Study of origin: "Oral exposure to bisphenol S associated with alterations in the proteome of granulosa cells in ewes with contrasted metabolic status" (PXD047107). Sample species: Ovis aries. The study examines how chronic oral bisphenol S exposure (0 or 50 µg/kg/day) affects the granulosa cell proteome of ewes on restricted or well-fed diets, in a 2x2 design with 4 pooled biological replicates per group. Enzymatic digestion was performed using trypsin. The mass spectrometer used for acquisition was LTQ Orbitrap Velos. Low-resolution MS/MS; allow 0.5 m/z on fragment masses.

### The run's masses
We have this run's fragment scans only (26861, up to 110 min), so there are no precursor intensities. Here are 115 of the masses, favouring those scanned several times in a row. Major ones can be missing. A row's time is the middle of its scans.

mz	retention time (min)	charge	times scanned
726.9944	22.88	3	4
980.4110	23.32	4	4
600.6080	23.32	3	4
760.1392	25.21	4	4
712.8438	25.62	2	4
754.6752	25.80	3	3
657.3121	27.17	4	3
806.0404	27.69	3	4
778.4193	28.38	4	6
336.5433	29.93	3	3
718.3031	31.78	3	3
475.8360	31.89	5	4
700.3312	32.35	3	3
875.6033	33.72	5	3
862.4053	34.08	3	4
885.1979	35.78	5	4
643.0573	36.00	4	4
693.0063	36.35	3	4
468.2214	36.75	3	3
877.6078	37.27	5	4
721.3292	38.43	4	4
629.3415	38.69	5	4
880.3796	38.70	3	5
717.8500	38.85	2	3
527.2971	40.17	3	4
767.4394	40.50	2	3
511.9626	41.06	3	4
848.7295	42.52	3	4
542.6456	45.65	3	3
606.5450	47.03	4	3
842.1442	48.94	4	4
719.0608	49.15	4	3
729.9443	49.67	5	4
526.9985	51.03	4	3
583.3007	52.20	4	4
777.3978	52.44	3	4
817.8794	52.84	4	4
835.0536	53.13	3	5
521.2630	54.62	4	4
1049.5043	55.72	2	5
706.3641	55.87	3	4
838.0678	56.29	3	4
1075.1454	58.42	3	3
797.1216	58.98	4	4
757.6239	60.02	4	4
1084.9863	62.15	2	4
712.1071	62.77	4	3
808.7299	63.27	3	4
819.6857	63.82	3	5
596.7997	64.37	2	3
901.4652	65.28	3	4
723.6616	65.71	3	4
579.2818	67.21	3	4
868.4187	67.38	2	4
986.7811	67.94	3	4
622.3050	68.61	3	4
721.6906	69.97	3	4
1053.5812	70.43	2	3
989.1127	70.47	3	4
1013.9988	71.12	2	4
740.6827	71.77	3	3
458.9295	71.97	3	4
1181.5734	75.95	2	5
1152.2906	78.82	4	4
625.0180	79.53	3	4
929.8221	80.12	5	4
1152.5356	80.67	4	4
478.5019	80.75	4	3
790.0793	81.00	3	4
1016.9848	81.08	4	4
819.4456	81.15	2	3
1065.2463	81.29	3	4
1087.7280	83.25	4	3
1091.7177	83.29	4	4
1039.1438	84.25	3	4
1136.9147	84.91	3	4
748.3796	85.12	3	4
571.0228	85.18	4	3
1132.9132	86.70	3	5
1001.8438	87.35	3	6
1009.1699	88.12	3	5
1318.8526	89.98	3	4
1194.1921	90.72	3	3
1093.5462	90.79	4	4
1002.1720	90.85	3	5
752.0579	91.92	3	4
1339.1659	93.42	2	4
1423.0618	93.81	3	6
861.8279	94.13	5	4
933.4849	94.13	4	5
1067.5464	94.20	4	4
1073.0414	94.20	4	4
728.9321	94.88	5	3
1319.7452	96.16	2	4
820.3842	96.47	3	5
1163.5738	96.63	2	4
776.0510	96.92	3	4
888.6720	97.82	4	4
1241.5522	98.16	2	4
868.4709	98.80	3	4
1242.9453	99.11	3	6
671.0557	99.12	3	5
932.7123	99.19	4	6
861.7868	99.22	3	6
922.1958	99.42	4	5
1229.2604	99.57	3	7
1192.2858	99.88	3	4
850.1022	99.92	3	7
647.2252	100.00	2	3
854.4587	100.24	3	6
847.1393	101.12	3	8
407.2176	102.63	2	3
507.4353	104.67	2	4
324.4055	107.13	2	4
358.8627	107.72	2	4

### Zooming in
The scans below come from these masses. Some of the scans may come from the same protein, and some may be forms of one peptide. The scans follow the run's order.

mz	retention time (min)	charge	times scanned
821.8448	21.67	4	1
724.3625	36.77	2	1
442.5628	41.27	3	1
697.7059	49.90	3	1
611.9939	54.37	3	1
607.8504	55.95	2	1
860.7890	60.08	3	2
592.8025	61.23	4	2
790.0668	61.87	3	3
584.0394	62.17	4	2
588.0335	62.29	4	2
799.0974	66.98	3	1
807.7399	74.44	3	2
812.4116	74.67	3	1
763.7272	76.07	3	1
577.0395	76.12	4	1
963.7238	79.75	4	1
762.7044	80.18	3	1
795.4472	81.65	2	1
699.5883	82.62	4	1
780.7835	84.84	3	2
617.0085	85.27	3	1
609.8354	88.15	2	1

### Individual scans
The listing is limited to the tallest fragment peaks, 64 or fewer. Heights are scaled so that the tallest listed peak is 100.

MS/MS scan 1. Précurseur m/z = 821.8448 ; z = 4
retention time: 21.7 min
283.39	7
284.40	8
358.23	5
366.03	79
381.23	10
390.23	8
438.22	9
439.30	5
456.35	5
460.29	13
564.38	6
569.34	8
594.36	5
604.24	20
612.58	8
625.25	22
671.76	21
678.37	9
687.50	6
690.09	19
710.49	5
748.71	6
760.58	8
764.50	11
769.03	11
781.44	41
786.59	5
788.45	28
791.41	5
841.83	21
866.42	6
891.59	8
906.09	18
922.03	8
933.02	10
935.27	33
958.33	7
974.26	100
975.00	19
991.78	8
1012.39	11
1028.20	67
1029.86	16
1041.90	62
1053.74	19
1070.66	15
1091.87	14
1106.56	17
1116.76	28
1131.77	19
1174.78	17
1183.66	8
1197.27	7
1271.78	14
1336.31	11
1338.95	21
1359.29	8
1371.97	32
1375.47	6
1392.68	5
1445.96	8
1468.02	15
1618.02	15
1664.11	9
Ranking: no confident match

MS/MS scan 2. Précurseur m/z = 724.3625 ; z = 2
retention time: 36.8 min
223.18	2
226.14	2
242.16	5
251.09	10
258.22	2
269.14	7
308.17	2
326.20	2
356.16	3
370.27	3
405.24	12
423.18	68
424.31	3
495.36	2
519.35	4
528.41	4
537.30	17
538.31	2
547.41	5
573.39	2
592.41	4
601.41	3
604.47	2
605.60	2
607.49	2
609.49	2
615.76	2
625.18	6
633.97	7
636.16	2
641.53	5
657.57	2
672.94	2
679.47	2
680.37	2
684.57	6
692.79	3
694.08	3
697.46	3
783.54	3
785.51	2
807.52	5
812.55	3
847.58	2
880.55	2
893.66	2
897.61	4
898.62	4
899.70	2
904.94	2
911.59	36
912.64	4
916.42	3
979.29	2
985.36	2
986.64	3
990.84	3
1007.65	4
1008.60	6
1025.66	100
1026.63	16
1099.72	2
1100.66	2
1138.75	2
Ranking: no reliable match

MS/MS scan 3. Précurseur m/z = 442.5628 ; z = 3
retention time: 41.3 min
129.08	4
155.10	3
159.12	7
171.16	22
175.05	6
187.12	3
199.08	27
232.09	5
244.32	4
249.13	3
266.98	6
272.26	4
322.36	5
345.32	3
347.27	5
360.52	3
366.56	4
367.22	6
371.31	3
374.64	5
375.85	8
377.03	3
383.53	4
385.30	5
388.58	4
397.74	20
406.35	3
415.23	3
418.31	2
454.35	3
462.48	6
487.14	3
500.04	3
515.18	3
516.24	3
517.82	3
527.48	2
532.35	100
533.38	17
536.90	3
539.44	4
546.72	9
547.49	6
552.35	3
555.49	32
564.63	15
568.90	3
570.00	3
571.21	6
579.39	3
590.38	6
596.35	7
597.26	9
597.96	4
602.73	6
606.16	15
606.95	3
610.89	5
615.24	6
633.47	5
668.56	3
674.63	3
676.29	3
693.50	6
Ranking:
  ALYALM[Oxidation]DKGAEK	toss-up
Source protein: OTU domain-containing protein 7B (JEQ12_000800, A0A836D825), if the peptide is right
Peak labels: y3 347.27 | y7²⁺ or b7²⁺ 397.74 | y5 or b5 532.35

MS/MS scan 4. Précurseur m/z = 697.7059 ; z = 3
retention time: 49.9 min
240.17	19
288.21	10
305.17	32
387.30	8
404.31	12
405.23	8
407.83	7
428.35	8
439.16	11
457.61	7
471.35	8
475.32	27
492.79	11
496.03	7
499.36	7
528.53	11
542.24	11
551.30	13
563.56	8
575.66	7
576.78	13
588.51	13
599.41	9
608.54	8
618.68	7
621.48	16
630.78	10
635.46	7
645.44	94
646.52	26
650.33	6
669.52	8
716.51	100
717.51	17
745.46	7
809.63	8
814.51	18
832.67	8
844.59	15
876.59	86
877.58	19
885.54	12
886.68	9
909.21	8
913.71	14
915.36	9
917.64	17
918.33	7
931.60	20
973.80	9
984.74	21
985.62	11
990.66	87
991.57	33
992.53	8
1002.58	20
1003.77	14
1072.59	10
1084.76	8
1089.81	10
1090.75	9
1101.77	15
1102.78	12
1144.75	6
Ranking:
  EKFGRVDVAVNC[Carbamidomethyl]AGIAVASK	near certain
Source protein: 3-hydroxyacyl-CoA dehydrogenase type-2 (JEQ12_019946, A0A836CP05)
Peak labels: y3 305.17 | y4 404.31 | y5 475.32 | y6 588.51 | y7 645.44 | y8 716.51 | y9 876.59 | y10 990.66 | y10²⁺ 496.03 | y18²⁺ 917.64 | b7 832.67 | b8 931.60 | b9 1002.58 | b10 1101.77 | b10²⁺ 551.30 | b11²⁺ 608.54 | y3-NH3 288.21 | y11-NH3 1072.59 | b7-H2O 814.51 | b11-H2O²⁺ 599.41 | b3-H2O or y4-NH3 387.30 | y7 isotope 646.52 | y9 isotope 877.58 | y10 isotope 991.57 | b9 isotope 1003.77 | b10 isotope 1102.78

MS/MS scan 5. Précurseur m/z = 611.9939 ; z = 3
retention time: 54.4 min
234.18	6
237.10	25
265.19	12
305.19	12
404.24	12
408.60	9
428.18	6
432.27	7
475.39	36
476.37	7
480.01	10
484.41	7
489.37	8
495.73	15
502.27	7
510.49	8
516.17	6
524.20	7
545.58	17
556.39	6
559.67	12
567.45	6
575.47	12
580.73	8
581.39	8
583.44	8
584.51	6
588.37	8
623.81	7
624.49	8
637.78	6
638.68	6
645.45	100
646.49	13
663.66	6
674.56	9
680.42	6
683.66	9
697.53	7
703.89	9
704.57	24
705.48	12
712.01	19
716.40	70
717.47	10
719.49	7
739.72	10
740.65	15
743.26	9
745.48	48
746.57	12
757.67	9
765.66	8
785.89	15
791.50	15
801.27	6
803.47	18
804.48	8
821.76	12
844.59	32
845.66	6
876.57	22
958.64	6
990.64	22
Compared with scan 4, this peptide measures about 257.14 Da lighter. Shared peaks include that scan's y4, y5, y6, y7, y8, y9, y10 and y10²⁺. Shifted by that mass, divided by the ion's charge: that scan's b7 to 575.47 (b5 here), b8 to 674.56 (b6 here), b9 to 745.48 (b7 here), b11²⁺ to 480.01 (b9²⁺ here).
Ranking:
  FGRVDVAVNC[Carbamidomethyl]AGIAVASK	near certain
Source protein: 3-hydroxyacyl-CoA dehydrogenase type-2 (JEQ12_019946, A0A836CP05)
Peak labels: y2 234.18 | y3 305.19 | y4 404.24 | y5 475.39 | y6 588.37 | y7 645.45 | y8 716.40 | y9 876.57 | y10 990.64 | y10²⁺ 495.73 | y11²⁺ 545.58 | b5 575.47 | b6 674.56 | b7 745.48 | b9 958.64 | b9²⁺ 480.01 | b12²⁺ 623.81 | b13²⁺ 680.42 | b15²⁺ 765.66 | b16²⁺ 801.27 | b8 or b17²⁺ 844.59 | y5 isotope 476.37 | y7 isotope 646.49 | y8 isotope 717.47 | b7 isotope 746.57

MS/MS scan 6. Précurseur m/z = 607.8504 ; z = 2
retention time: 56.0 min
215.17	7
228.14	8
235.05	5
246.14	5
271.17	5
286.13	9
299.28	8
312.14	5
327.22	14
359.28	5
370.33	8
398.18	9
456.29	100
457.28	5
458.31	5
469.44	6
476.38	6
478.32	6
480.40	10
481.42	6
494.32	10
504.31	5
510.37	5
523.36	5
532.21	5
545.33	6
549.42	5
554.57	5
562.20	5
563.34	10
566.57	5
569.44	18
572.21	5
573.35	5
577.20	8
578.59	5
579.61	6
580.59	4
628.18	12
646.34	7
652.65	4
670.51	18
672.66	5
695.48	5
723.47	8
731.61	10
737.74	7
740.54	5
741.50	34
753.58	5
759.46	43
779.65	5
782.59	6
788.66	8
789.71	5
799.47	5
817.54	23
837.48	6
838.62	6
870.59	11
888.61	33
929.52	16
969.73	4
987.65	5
Ranking:
  GGIVAM[Oxidation]TLPIAR	near certain
Source protein: 3-hydroxyacyl-CoA dehydrogenase type-2 (JEQ12_019946, A0A836CP05)
Peak labels: y2 246.14 | y3 359.28 | y4 456.29 | y5 569.44 | y6 670.51 | y7 817.54 | y8 888.61 | y9 987.65 | y9²⁺ 494.32 | b4 327.22 | b5 398.18 | b6 545.33 | b7 646.34 | b8 759.46 | y7-H2O 799.47 | y8-H2O 870.59 | b8-H2O 741.50 | a4 299.28 | a5 370.33 | y4 isotope 457.28

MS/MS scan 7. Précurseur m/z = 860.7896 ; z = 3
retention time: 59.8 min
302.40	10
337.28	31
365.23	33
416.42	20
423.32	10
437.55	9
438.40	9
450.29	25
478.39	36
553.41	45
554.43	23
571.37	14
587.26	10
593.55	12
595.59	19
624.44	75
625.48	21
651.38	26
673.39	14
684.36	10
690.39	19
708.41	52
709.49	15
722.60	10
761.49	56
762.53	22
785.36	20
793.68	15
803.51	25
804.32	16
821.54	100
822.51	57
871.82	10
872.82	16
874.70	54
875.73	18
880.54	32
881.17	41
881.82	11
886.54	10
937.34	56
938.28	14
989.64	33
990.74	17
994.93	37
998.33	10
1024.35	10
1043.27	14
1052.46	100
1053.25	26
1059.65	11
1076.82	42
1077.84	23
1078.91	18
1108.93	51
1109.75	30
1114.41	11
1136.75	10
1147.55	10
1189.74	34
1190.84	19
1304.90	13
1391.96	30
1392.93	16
Ranking:
  AVGHLDDLPGTLSDLSDLHAHKLR	near certain
Source protein: Hemoglobin subunit alpha-1/2 (P68240) (or a close relative)
Peak labels: y3 416.42 | y4 553.41 | y5 624.44 | y6 761.49 | y7 874.70 | y8 989.64 | y9 1076.82 | y11 1304.90 | y16²⁺ 880.54 | y17²⁺ 937.34 | y18²⁺ 994.93 | y19²⁺ 1052.46 | y20²⁺ 1108.93 | y21³⁺ 785.36 | b4 365.23 | b5 478.39 | b6 593.55 | b7 708.41 | b8 821.54 | b21³⁺ 722.60 | b22²⁺ 1147.55 | y19-H2O²⁺ 1043.27 | b7-H2O 690.39 | b12²⁺ or y10²⁺ 595.59 | y14²⁺ or b8-H2O 803.51 | y9-NH3 or b11-NH3 1059.65 | y10 or b12 1189.74 | y12 or b14 1391.96 | y5 isotope 625.48 | b7 isotope 709.49 | y6 isotope 762.53 | b8 isotope 822.51 | y7 isotope 875.73 | y8 isotope 990.74 | y9 isotope 1077.84

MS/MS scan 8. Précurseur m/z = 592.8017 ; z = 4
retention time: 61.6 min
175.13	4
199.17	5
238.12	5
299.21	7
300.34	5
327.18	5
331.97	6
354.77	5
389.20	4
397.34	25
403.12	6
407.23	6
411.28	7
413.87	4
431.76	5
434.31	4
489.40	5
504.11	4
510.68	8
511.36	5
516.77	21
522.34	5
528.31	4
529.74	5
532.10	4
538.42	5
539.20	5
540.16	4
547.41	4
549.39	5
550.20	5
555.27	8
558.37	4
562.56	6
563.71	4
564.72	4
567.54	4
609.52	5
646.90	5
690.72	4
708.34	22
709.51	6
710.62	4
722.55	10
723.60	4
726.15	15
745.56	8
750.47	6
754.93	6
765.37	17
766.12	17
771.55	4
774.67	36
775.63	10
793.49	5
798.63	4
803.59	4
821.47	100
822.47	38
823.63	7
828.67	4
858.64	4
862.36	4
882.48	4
Ranking:
  AVGHLDDLPGTLSDLSDLHAH[Carbamidomethyl]K	long shot
  AVGHLDDLPGTLSDLSDLH[Carbamidomethyl]AHK	long shot
The doubt is over which residue is modified.
Source protein: Hemoglobin subunit alpha-1/2 (P68240) (or a close relative), if the peptide is right
Peak labels (first sequence): y4 549.39 | y13²⁺ 726.15 | y14²⁺ 774.67 | y14³⁺ 516.77 | b7 708.34 | b8 821.47 | y14-H2O²⁺ 765.37 | b7 isotope 709.51 | b8 isotope 822.47

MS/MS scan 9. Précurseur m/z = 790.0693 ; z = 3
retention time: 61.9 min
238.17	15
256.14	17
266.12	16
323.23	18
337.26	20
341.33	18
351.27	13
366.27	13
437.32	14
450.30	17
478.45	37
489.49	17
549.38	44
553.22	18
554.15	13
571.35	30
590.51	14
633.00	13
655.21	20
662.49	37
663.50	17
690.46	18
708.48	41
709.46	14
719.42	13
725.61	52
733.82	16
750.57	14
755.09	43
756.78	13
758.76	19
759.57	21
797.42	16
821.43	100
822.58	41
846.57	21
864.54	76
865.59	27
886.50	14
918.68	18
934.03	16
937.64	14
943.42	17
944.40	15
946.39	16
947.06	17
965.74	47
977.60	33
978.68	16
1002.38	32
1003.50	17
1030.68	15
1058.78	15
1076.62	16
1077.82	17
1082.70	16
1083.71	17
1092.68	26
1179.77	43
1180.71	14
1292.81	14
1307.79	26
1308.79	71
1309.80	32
Ranking:
  AVGHLDDLPGTLSDLSDLHAH[Carbamidomethyl]K	toss-up
  AVGHLDDLPGTLSDLSDLH[Carbamidomethyl]AHK	long shot
  AVGHLDDLPGTLSDLSDLHAHK[Carbamidomethyl]	long shot
The doubt is over which residue is modified.
Source protein: Hemoglobin subunit alpha-1/2 (P68240) (or a close relative), if the peptide is right
Peak labels (first sequence): y2 341.33 | y4 549.38 | y5 662.49 | y7 864.54 | y8 977.60 | y8²⁺ 489.49 | y9 1092.68 | y10 1179.77 | y10²⁺ 590.51 | y11 1292.81 | y17²⁺ 946.39 | y18²⁺ 1002.38 | y20³⁺ 733.82 | b5 478.45 | b7 708.48 | b8 821.43 | b9 918.68 | b11 1076.62 | y7-H2O 846.57 | b7-H2O 690.46 | a4 337.26 | y5 isotope 663.50 | b7 isotope 709.46 | b8 isotope 822.58 | y7 isotope 865.59 | y8 isotope 978.68 | y10 isotope 1180.71

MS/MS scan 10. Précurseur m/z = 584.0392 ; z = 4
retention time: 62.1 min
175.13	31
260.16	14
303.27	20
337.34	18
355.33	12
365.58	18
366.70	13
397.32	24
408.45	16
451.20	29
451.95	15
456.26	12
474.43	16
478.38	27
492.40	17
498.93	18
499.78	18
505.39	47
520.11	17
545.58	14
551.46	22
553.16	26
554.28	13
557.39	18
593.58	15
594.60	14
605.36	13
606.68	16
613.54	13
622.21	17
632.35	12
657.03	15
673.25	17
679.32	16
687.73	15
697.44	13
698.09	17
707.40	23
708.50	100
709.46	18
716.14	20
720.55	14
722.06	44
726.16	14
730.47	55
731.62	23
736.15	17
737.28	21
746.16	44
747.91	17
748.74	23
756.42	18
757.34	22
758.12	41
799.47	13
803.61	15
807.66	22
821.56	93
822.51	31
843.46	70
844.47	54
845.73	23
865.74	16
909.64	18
Ranking:
  AVGHLDDLPGTLSDLSDLHAHK and a sodium ion in place of a proton (+21.982 Da), position not fixed by the fragments	very likely
Source protein: Hemoglobin subunit alpha-1/2 (P68240) (or a close relative)
Peak labels: y3 355.33 | y4 492.40 | y5 605.36 | y6 720.55 | y13²⁺ 697.44 | y14²⁺ 746.16 | y20³⁺ 722.06 | b5 478.38 | b6 593.58 | b7 730.47 | b8 843.46 | b12²⁺ 606.68 | b14²⁺ 707.40 | y3-H2O or a4 337.34 | y7 or b16²⁺ 807.66 | b7 isotope 731.62

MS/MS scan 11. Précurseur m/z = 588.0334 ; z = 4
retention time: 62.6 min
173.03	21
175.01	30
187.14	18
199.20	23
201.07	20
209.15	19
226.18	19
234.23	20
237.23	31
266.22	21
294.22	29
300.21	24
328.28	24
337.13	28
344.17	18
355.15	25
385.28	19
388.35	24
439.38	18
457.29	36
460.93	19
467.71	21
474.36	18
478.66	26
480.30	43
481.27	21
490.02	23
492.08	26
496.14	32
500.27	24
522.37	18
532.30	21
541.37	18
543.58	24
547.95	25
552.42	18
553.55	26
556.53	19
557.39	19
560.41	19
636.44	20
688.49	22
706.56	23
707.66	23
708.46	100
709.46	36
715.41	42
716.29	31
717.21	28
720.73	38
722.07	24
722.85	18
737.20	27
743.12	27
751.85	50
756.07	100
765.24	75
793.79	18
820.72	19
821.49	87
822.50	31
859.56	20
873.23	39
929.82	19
Ranking:
  AVGHLDDLPGTLSDLSDLHAHK with a calcium ion in place of two protons (+37.947 Da) (unlocalised)	toss-up
Source protein: Hemoglobin subunit alpha-1/2 (P68240) (or a close relative), if the peptide is right
Peak labels: y6 720.73 | y14²⁺ 765.24 | b7 708.46 | b14²⁺ 715.41 | b17²⁺ 873.23 | b18²⁺ 929.82 | y4-H2O 474.36 | b14-H2O²⁺ 706.56 | y3 or b7²⁺ 355.15 | b8 or y15²⁺ 821.49 | b7 isotope 709.46

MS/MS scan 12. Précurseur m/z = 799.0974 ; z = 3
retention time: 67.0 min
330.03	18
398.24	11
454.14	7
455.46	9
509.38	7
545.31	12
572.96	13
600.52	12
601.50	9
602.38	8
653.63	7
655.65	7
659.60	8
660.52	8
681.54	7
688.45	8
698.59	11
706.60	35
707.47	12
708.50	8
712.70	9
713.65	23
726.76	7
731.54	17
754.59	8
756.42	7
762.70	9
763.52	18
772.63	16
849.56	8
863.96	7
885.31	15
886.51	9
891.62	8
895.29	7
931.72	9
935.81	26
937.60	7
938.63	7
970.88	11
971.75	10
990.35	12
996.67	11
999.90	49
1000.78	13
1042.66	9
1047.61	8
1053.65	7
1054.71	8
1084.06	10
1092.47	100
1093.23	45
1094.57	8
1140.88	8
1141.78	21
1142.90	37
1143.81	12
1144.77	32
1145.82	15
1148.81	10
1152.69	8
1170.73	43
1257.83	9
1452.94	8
Ranking:
  LVGQGATAVLLDLPNSDGEAQAKK	near certain
Source protein: 3-hydroxyacyl-CoA dehydrogenase type-2 (JEQ12_019946, A0A836CP05)
Peak labels: y5 545.31 | y7 731.54 | y10 1047.61 | y11 1144.77 | y11²⁺ 572.96 | y12 1257.83 | y16²⁺ 849.56 | y17²⁺ 885.31 | y18²⁺ 935.81 | y20²⁺ 999.90 | y22²⁺ 1092.47 | y23²⁺ 1141.78 | b4 398.24 | b5 455.46 | b8 698.59 | y7-H2O 713.65 | y21-H2O²⁺ 1054.71 | b6-NH3 509.38 | b8-NH3 681.54 | y11 isotope 1145.82

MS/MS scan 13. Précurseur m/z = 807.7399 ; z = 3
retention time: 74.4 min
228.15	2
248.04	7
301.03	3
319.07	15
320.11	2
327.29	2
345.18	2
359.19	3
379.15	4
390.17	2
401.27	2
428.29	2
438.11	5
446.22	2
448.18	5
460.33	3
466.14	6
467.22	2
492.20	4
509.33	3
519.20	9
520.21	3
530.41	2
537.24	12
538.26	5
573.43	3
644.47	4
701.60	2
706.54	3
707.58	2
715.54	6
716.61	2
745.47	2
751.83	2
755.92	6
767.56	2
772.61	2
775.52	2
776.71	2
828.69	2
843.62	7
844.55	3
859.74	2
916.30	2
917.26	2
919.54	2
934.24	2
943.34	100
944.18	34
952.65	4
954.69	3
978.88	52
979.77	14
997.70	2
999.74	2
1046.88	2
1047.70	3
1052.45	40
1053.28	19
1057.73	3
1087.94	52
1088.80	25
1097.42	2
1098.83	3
Ranking:
  SC[Carbamidomethyl]AFAPADVTSEKDVQAALTLAR	near certain
Source protein: 3-hydroxyacyl-CoA dehydrogenase type-2 (JEQ12_019946, A0A836CP05)
Peak labels: y3 359.19 | y4 460.33 | y5 573.43 | y6 644.47 | y7 715.54 | y8 843.62 | y10 1057.73 | y13²⁺ 701.60 | y18²⁺ 943.34 | y19²⁺ 978.88 | y20²⁺ 1052.45 | y21²⁺ 1087.94 | b2 248.04 | b3 319.07 | b4 466.14 | b5 537.24 | b9 919.54 | y2-H2O 228.15 | b3-H2O 301.03 | b4-H2O 448.18 | b5-H2O 519.20 | b4 isotope 467.22 | b5-H2O isotope 520.21 | b5 isotope 538.26 | y7 isotope 716.61 | y8 isotope 844.55

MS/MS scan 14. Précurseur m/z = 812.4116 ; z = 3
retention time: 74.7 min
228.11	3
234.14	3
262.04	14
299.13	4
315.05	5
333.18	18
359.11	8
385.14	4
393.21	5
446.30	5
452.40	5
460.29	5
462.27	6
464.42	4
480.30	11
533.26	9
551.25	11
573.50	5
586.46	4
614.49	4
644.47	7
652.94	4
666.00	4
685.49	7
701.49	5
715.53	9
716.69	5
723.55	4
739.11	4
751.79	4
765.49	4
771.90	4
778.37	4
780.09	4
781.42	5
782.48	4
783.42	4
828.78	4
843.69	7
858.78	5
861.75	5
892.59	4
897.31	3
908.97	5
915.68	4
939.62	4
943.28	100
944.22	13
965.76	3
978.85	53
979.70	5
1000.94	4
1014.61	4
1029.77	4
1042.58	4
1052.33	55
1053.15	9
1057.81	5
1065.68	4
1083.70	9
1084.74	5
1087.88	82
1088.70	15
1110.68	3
Relative to scan 13, this peptide measures about 14.02 Da heavier. Recurring here: that scan's y5, y6, y7, y8, y18²⁺, y19²⁺, y20²⁺ and y21²⁺. Shifted by that mass: scan 13's b2 to 262.04, b3 to 333.18, b4 to 480.30, b5 to 551.25.
Ranking:
  SC[Propionamide]AFAPADVTSEKDVQAALTLAR	likely
Source protein: 3-hydroxyacyl-CoA dehydrogenase type-2 (JEQ12_019946, A0A836CP05), if the peptide is right
Peak labels: y4 460.29 | y5 573.50 | y6 644.47 | y7 715.53 | y8 843.69 | y18²⁺ 943.28 | y19²⁺ 978.85 | y20²⁺ 1052.33 | y21²⁺ 1087.88 | b2 262.04 | b3 333.18 | b4 480.30 | b5 551.25 | b5-H2O 533.26 | a2 234.14 | y7 isotope 716.69

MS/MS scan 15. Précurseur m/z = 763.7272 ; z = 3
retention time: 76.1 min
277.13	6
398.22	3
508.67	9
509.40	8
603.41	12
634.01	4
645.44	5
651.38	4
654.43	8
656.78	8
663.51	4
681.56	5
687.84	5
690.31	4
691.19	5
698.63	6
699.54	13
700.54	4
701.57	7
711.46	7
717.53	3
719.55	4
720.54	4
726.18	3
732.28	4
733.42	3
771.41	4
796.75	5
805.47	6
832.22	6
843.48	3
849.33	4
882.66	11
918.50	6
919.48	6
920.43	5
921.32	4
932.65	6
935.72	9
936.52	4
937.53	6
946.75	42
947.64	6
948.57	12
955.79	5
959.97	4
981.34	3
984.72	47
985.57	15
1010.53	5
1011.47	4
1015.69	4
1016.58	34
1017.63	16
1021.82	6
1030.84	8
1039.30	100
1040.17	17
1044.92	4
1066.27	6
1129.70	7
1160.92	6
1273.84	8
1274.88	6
Against scan 12, this peptide measures about 106.11 Da lighter. The peaks in common include scan 12's b8. Shifted by that mass, divided by the ion's charge: scan 12's y16²⁺ to 796.75 (y15²⁺ here), y17²⁺ to 832.22 (y16²⁺ here), y20²⁺ to 946.75 (y19²⁺ here), y22²⁺ to 1039.30 (y21²⁺ here).
Ranking:
  LVGQGATAVLLDLPNSDGEAQAK + a sodium ion in place of a proton (+21.982 Da) (site open)	very likely
Source protein: 3-hydroxyacyl-CoA dehydrogenase type-2 (JEQ12_019946, A0A836CP05)
Peak labels: y6 603.41 | y8 805.47 | y10 1016.58 | y10²⁺ 508.67 | y11 1129.70 | y12²⁺ 634.01 | y15²⁺ 796.75 | y16²⁺ 832.22 | y19²⁺ 946.75 | y20²⁺ 1010.53 | y21²⁺ 1039.30 | b8 698.63 | b13 1273.84 | b6-NH3 509.40 | y17²⁺ or a10 882.66 | y10 isotope 1017.63 | b13 isotope 1274.88

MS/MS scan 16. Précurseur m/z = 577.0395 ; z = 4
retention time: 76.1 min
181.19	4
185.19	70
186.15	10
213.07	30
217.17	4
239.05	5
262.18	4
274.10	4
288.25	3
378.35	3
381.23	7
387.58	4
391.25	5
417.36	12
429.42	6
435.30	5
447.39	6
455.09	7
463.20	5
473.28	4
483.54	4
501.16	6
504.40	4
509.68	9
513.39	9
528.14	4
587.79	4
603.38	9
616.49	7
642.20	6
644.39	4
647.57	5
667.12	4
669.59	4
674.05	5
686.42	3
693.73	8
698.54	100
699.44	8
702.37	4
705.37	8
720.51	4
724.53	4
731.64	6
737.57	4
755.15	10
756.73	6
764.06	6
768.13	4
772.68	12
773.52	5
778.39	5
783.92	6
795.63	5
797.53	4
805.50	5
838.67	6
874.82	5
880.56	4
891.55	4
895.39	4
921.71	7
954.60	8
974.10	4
Ranking:
  LVGQGATAVLLDLPNSDGEAQAK, carrying a calcium ion in place of two protons (+37.947 Da) at an undetermined site	very likely
Source protein: 3-hydroxyacyl-CoA dehydrogenase type-2 (JEQ12_019946, A0A836CP05)
Peak labels: y4 417.36 | y6 603.38 | y14²⁺ 755.15 | y19²⁺ 954.60 | b2 213.07 | b9 797.53 | a2 185.19 | y13²⁺ or b8 698.54

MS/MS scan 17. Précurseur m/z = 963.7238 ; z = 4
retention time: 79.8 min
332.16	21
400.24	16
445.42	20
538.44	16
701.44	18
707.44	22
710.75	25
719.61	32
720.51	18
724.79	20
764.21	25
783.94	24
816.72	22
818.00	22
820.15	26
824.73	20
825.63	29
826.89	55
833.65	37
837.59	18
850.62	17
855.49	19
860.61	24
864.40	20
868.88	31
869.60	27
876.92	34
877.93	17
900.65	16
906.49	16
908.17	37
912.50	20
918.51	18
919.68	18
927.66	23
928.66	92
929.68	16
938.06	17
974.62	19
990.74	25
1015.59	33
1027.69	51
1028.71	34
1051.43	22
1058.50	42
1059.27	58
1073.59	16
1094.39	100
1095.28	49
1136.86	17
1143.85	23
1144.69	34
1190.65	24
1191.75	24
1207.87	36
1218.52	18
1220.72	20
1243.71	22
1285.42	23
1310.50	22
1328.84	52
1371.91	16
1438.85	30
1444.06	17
Ranking:
  FFSDKETFHDIAQVASEFPEAQHYVGGNAALIGQK	very likely
Source protein: ADP dependent glucokinase (ADPGK, A0AC11B223)
Peak labels: y3 332.16 | y4 445.42 | y10 928.66 | y11 1027.69 | y15²⁺ 764.21 | y17²⁺ 876.92 | y20²⁺ 1058.50 | y21²⁺ 1094.39 | y22²⁺ 1143.85 | y23²⁺ 1207.87 | b7 855.49 | b13²⁺ 783.94 | b14²⁺ 833.65 | b16²⁺ 912.50 | b31³⁺ 1136.86 | b12 or y14-NH3 1438.85 | y10 isotope 929.68 | y11 isotope 1028.71

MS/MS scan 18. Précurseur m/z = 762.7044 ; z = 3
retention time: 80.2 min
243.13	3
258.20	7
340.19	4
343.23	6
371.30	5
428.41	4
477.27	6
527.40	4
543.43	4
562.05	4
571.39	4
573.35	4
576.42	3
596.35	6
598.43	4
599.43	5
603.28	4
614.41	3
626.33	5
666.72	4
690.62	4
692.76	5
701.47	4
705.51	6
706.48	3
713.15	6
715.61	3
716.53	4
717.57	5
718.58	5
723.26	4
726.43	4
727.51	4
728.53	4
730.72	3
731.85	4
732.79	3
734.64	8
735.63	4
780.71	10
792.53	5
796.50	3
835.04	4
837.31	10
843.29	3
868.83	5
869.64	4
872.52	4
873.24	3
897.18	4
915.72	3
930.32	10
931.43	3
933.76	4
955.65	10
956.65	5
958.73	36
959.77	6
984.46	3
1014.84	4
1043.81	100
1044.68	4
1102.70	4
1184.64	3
Ranking:
  TVGLGDAISAEGLFYSEVHPHS	near certain
Source protein: ADP dependent glucokinase (ADPGK, A0AC11B223)
Peak labels: y2 243.13 | y3 340.19 | y4 477.27 | y5 576.42 | y6 705.51 | y7 792.53 | y8 955.65 | y9 1102.70 | y12²⁺ 701.47 | y14²⁺ 780.71 | y15²⁺ 837.31 | y16²⁺ 872.52 | y17²⁺ 930.32 | y18²⁺ 958.73 | y20²⁺ 1043.81 | b3 258.20 | b4 371.30 | b5 428.41 | b6 543.43 | b7 614.41 | b8 727.51 | b13 1184.64 | b7-H2O 596.35 | b9-H2O 796.50 | y6 isotope 706.48 | y8 isotope 956.65

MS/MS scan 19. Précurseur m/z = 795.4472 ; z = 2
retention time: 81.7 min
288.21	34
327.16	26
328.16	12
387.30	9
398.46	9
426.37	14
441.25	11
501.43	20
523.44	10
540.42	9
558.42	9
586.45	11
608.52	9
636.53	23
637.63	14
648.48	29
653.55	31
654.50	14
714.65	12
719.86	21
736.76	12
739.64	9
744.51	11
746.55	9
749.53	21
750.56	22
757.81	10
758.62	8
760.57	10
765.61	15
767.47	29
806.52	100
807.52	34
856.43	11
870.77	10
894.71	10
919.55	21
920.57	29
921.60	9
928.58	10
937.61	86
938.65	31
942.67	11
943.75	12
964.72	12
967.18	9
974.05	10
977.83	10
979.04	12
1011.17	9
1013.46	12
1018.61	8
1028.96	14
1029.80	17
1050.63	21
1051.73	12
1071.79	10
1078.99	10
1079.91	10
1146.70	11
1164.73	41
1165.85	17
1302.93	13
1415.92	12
Ranking:
  VINVNLMGTFNVIR	near certain
Source protein: 3-hydroxyacyl-CoA dehydrogenase type-2 (JEQ12_019946, A0A836CP05)
Peak labels: y2 288.21 | y3 387.30 | y4 501.43 | y5 648.48 | y6 749.53 | y7 806.52 | y8 937.61 | y9 1050.63 | y10 1164.73 | b3 327.16 | b4 426.37 | b5 540.42 | b6 653.55 | b9 942.67 | b13 1415.92 | y8-H2O 919.55 | y8-NH3 920.57 | y10-H2O 1146.70 | b5-NH3 523.44 | b6-NH3 636.53 | b7-NH3 767.47 | a4 398.46 | b6 isotope 654.50 | y7 isotope 807.52 | y8-NH3 isotope 921.60 | y8 isotope 938.65 | y9 isotope 1051.73 | y10 isotope 1165.85

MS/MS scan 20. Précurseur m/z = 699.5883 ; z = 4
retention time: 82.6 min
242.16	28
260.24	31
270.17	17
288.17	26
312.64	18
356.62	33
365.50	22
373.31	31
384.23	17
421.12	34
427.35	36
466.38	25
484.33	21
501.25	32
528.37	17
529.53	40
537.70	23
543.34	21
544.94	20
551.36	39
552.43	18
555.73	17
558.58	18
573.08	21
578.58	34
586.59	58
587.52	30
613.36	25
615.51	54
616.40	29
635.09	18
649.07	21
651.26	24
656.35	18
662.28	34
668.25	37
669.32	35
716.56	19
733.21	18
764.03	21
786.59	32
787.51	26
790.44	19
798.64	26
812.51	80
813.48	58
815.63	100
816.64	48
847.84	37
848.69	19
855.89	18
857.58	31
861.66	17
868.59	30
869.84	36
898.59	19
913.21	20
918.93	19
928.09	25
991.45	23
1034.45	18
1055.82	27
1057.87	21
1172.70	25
Ranking: unassigned

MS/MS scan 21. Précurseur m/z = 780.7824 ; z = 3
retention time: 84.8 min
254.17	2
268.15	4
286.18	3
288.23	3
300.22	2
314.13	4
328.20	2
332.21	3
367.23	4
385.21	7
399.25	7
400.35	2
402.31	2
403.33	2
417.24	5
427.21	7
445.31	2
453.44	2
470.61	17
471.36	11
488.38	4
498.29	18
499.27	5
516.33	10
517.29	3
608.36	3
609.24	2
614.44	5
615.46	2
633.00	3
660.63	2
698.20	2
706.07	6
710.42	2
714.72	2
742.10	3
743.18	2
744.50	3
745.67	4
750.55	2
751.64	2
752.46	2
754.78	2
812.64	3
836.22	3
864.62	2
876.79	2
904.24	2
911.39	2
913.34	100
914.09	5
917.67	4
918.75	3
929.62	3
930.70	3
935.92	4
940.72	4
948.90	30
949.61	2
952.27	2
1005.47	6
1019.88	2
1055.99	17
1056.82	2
Ranking:
  VMTIAPGLFGTPLLTTLPDKVR	near certain
Source protein: 3-hydroxyacyl-CoA dehydrogenase type-2 (JEQ12_019946, A0A836CP05)
Peak labels: y5 614.44 | y8 929.62 | y13²⁺ 706.07 | y15²⁺ 836.22 | y17²⁺ 913.34 | y18²⁺ 948.90 | y20²⁺ 1055.99 | b3 332.21 | b5 516.33 | y3-NH3 385.21 | b3-H2O 314.13 | b4-H2O 427.21 | b5-H2O 498.29 | y5 isotope 615.46

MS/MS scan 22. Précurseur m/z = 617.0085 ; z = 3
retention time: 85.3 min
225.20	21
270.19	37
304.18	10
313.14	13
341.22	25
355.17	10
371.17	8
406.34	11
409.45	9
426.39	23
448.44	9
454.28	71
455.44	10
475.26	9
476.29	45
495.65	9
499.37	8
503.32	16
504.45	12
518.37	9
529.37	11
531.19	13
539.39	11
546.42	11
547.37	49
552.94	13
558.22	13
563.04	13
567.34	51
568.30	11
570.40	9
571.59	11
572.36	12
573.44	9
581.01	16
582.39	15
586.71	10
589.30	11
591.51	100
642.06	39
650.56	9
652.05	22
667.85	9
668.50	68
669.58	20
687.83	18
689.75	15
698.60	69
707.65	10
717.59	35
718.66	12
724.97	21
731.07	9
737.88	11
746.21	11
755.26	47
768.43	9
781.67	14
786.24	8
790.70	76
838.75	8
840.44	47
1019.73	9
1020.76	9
Ranking: not identified

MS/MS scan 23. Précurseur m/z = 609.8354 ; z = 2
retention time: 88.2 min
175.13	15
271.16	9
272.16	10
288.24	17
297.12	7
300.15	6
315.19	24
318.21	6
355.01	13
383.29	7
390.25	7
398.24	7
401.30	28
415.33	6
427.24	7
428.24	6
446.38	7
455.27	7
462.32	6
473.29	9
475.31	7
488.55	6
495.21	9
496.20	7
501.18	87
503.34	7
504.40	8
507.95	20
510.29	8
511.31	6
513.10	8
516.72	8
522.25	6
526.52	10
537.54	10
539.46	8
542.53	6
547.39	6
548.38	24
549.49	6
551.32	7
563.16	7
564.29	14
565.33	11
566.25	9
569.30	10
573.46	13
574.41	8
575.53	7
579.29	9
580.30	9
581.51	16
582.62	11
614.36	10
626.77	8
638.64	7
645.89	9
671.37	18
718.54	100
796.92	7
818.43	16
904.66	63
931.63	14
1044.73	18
Ranking:
  DAQWIGFILR	near certain
Source protein: N-acylsphingosine amidohydrolase 1 (ASAH1, A0AC11DMQ2)
Peak labels: y1 175.13 | y2 288.24 | y3 401.30 | y4 548.38 | y6 718.54 | y7 904.66 | b3 315.19 | b4 501.18 | b5 614.36 | b6 671.37 | b7 818.43 | b8 931.63 | b9 1044.73 | y2-NH3 271.16 | y3-H2O 383.29 | b3-H2O 297.12 | a4 473.29 | y4 isotope 549.49

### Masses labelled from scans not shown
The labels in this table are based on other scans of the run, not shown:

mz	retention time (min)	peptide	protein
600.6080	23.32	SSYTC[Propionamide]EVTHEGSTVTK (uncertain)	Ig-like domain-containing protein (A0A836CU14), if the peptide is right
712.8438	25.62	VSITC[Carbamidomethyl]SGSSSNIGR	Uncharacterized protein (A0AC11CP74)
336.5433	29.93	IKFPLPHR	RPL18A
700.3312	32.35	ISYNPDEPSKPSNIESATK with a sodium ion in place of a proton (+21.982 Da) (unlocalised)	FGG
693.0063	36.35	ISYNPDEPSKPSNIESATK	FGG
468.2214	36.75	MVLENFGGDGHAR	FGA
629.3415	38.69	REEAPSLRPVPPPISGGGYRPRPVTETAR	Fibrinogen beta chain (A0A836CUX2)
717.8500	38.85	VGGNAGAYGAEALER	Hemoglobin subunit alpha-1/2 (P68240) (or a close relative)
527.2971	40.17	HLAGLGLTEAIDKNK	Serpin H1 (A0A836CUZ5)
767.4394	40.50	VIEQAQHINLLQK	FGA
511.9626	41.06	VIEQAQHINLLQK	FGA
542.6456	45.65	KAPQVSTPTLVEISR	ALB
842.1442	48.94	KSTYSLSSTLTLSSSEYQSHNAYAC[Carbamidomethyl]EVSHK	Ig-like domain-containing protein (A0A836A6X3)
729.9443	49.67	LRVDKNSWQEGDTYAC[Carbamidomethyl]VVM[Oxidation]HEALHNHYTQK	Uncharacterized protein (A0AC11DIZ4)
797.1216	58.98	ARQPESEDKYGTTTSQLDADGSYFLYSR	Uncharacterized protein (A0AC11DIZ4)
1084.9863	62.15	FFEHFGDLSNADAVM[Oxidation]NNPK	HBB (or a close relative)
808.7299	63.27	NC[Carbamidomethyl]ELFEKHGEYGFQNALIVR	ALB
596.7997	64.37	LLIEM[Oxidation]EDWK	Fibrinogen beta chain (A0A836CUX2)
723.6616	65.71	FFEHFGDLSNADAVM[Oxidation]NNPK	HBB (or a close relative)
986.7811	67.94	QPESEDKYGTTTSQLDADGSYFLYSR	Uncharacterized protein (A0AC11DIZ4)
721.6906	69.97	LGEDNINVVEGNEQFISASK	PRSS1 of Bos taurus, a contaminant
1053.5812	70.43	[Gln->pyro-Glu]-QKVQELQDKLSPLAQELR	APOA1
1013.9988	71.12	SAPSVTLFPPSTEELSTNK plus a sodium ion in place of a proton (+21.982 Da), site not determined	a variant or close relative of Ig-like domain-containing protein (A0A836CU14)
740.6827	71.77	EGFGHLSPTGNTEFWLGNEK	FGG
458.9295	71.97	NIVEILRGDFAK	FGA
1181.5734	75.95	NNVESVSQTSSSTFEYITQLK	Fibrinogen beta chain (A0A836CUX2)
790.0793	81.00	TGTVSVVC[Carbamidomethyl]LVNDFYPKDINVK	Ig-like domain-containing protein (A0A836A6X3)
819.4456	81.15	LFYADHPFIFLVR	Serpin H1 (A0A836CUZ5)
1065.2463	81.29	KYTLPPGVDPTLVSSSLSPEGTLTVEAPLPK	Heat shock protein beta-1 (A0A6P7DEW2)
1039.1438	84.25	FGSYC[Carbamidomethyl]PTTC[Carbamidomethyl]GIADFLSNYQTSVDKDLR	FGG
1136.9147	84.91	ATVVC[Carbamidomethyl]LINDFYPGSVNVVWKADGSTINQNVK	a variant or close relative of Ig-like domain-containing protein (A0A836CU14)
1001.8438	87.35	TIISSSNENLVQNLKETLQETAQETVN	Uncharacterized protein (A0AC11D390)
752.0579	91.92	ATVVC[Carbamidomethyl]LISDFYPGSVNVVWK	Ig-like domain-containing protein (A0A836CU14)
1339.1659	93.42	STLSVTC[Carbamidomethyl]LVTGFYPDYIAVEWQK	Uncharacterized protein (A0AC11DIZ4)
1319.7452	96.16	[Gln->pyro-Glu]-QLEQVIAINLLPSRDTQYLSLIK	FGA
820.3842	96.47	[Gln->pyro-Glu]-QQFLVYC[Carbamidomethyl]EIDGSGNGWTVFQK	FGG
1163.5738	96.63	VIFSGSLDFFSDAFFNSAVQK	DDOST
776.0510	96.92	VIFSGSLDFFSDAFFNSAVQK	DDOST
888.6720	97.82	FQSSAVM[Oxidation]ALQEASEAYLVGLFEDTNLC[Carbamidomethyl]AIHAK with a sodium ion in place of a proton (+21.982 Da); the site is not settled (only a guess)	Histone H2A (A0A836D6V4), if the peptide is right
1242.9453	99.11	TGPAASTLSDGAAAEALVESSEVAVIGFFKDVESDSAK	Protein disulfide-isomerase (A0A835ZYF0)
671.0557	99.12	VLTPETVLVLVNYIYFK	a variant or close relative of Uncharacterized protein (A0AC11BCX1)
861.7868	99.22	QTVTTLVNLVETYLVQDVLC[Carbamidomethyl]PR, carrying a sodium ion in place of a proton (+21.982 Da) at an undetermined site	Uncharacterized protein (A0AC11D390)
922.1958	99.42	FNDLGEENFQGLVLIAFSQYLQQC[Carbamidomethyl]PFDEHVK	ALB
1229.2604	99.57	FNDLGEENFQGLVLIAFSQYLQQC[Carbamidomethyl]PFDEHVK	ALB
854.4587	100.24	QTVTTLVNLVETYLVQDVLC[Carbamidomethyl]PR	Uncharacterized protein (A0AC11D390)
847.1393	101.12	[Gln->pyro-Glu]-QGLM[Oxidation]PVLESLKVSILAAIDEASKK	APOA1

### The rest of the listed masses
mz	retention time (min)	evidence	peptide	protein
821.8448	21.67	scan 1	unknown	-
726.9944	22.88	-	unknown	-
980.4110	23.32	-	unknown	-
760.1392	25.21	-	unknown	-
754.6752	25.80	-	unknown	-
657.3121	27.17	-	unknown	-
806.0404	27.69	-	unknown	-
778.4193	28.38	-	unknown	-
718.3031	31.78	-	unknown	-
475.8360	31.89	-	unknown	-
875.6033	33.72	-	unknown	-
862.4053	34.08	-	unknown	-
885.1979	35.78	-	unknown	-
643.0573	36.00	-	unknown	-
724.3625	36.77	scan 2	unknown	-
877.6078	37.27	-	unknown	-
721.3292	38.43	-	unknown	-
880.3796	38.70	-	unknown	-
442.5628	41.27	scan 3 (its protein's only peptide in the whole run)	ALYALM[Oxidation]DKGAEK (uncertain)	OTU domain-containing protein 7B (A0A836D825), if the peptide is right (rests on one peptide)
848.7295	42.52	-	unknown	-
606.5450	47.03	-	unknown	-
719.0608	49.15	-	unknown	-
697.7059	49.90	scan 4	EKFGRVDVAVNC[Carbamidomethyl]AGIAVASK	3-hydroxyacyl-CoA dehydrogenase type-2 (A0A836CP05)
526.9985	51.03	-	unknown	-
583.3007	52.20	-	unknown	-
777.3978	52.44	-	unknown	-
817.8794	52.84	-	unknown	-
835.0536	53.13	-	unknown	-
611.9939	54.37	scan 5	FGRVDVAVNC[Carbamidomethyl]AGIAVASK	3-hydroxyacyl-CoA dehydrogenase type-2 (A0A836CP05)
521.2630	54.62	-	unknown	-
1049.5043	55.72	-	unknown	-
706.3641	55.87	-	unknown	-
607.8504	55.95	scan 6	GGIVAM[Oxidation]TLPIAR	3-hydroxyacyl-CoA dehydrogenase type-2 (A0A836CP05)
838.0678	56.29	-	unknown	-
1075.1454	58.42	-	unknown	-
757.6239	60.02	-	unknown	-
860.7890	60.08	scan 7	AVGHLDDLPGTLSDLSDLHAHKLR	Hemoglobin subunit alpha-1/2 (P68240) (or a close relative)
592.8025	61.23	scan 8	AVGHLDDLPGTLSDLSDLHAH[Carbamidomethyl]K (only a guess)	Hemoglobin subunit alpha-1/2 (P68240) (or a close relative), if the peptide is right
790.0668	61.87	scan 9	AVGHLDDLPGTLSDLSDLHAH[Carbamidomethyl]K (only a guess)	Hemoglobin subunit alpha-1/2 (P68240) (or a close relative), if the peptide is right
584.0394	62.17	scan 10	AVGHLDDLPGTLSDLSDLHAHK with a sodium ion in place of a proton (+21.982 Da); the site is not settled	Hemoglobin subunit alpha-1/2 (P68240) (or a close relative)
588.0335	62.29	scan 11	AVGHLDDLPGTLSDLSDLHAHK + a calcium ion in place of two protons (+37.947 Da) (site open) (only a guess)	Hemoglobin subunit alpha-1/2 (P68240) (or a close relative), if the peptide is right
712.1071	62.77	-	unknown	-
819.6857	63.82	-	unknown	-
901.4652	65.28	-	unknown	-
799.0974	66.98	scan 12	LVGQGATAVLLDLPNSDGEAQAKK	3-hydroxyacyl-CoA dehydrogenase type-2 (A0A836CP05)
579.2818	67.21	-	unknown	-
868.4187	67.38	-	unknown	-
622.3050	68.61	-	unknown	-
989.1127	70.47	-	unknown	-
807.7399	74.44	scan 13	SC[Carbamidomethyl]AFAPADVTSEKDVQAALTLAR	3-hydroxyacyl-CoA dehydrogenase type-2 (A0A836CP05)
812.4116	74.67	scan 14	SC[Propionamide]AFAPADVTSEKDVQAALTLAR (uncertain)	3-hydroxyacyl-CoA dehydrogenase type-2 (A0A836CP05), if the peptide is right
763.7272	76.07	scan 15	LVGQGATAVLLDLPNSDGEAQAK with a sodium ion in place of a proton (+21.982 Da) (unlocalised)	3-hydroxyacyl-CoA dehydrogenase type-2 (A0A836CP05)
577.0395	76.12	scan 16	LVGQGATAVLLDLPNSDGEAQAK + a calcium ion in place of two protons (+37.947 Da) (site open)	3-hydroxyacyl-CoA dehydrogenase type-2 (A0A836CP05)
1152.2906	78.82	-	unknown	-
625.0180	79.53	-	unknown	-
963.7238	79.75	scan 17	FFSDKETFHDIAQVASEFPEAQHYVGGNAALIGQK	ADPGK
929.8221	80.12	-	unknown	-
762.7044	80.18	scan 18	TVGLGDAISAEGLFYSEVHPHS	ADPGK
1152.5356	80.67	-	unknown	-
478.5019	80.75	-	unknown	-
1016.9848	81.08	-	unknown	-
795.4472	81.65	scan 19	VINVNLMGTFNVIR	3-hydroxyacyl-CoA dehydrogenase type-2 (A0A836CP05)
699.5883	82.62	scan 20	unknown	-
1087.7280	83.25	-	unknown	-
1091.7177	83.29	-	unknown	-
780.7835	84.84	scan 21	VMTIAPGLFGTPLLTTLPDKVR	3-hydroxyacyl-CoA dehydrogenase type-2 (A0A836CP05)
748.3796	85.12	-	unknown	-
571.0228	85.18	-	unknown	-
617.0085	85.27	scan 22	unknown	-
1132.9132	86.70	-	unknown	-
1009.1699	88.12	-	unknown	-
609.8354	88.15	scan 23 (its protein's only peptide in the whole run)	DAQWIGFILR	ASAH1 (rests on one peptide)
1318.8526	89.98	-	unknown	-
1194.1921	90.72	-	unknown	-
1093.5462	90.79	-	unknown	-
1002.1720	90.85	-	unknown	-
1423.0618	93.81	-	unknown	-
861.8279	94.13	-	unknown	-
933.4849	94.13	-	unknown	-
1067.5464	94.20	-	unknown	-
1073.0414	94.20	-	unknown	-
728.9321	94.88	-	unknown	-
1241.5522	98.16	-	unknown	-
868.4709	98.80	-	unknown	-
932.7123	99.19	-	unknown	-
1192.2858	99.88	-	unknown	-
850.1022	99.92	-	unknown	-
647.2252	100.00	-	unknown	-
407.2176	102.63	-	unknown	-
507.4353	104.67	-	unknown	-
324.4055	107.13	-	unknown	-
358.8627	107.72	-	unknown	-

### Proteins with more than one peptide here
- Scans 4, 5, 6, 12, 13, 15, 16, 19 and 21: 8 peptides of 3-hydroxyacyl-CoA dehydrogenase type-2 (JEQ12_019946, A0A836CP05). These scans cover residues 4354-4377, 4381-4423, 4441-4454, 4497-4508 and 4517-4538 of its 4585 residues. Scan 14 may belong here too.
- Scans 7 and 10: 2 peptides of Hemoglobin subunit alpha-1/2 (P68240). These scans cover residues 70-93 of its 142 residues. Scans 8, 9 and 11 may belong here too.
- Scans 17 and 18: 2 peptides of ADP dependent glucokinase (ADPGK, A0AC11B223). These scans cover residues 132-166 and 476-497 of its 497 residues.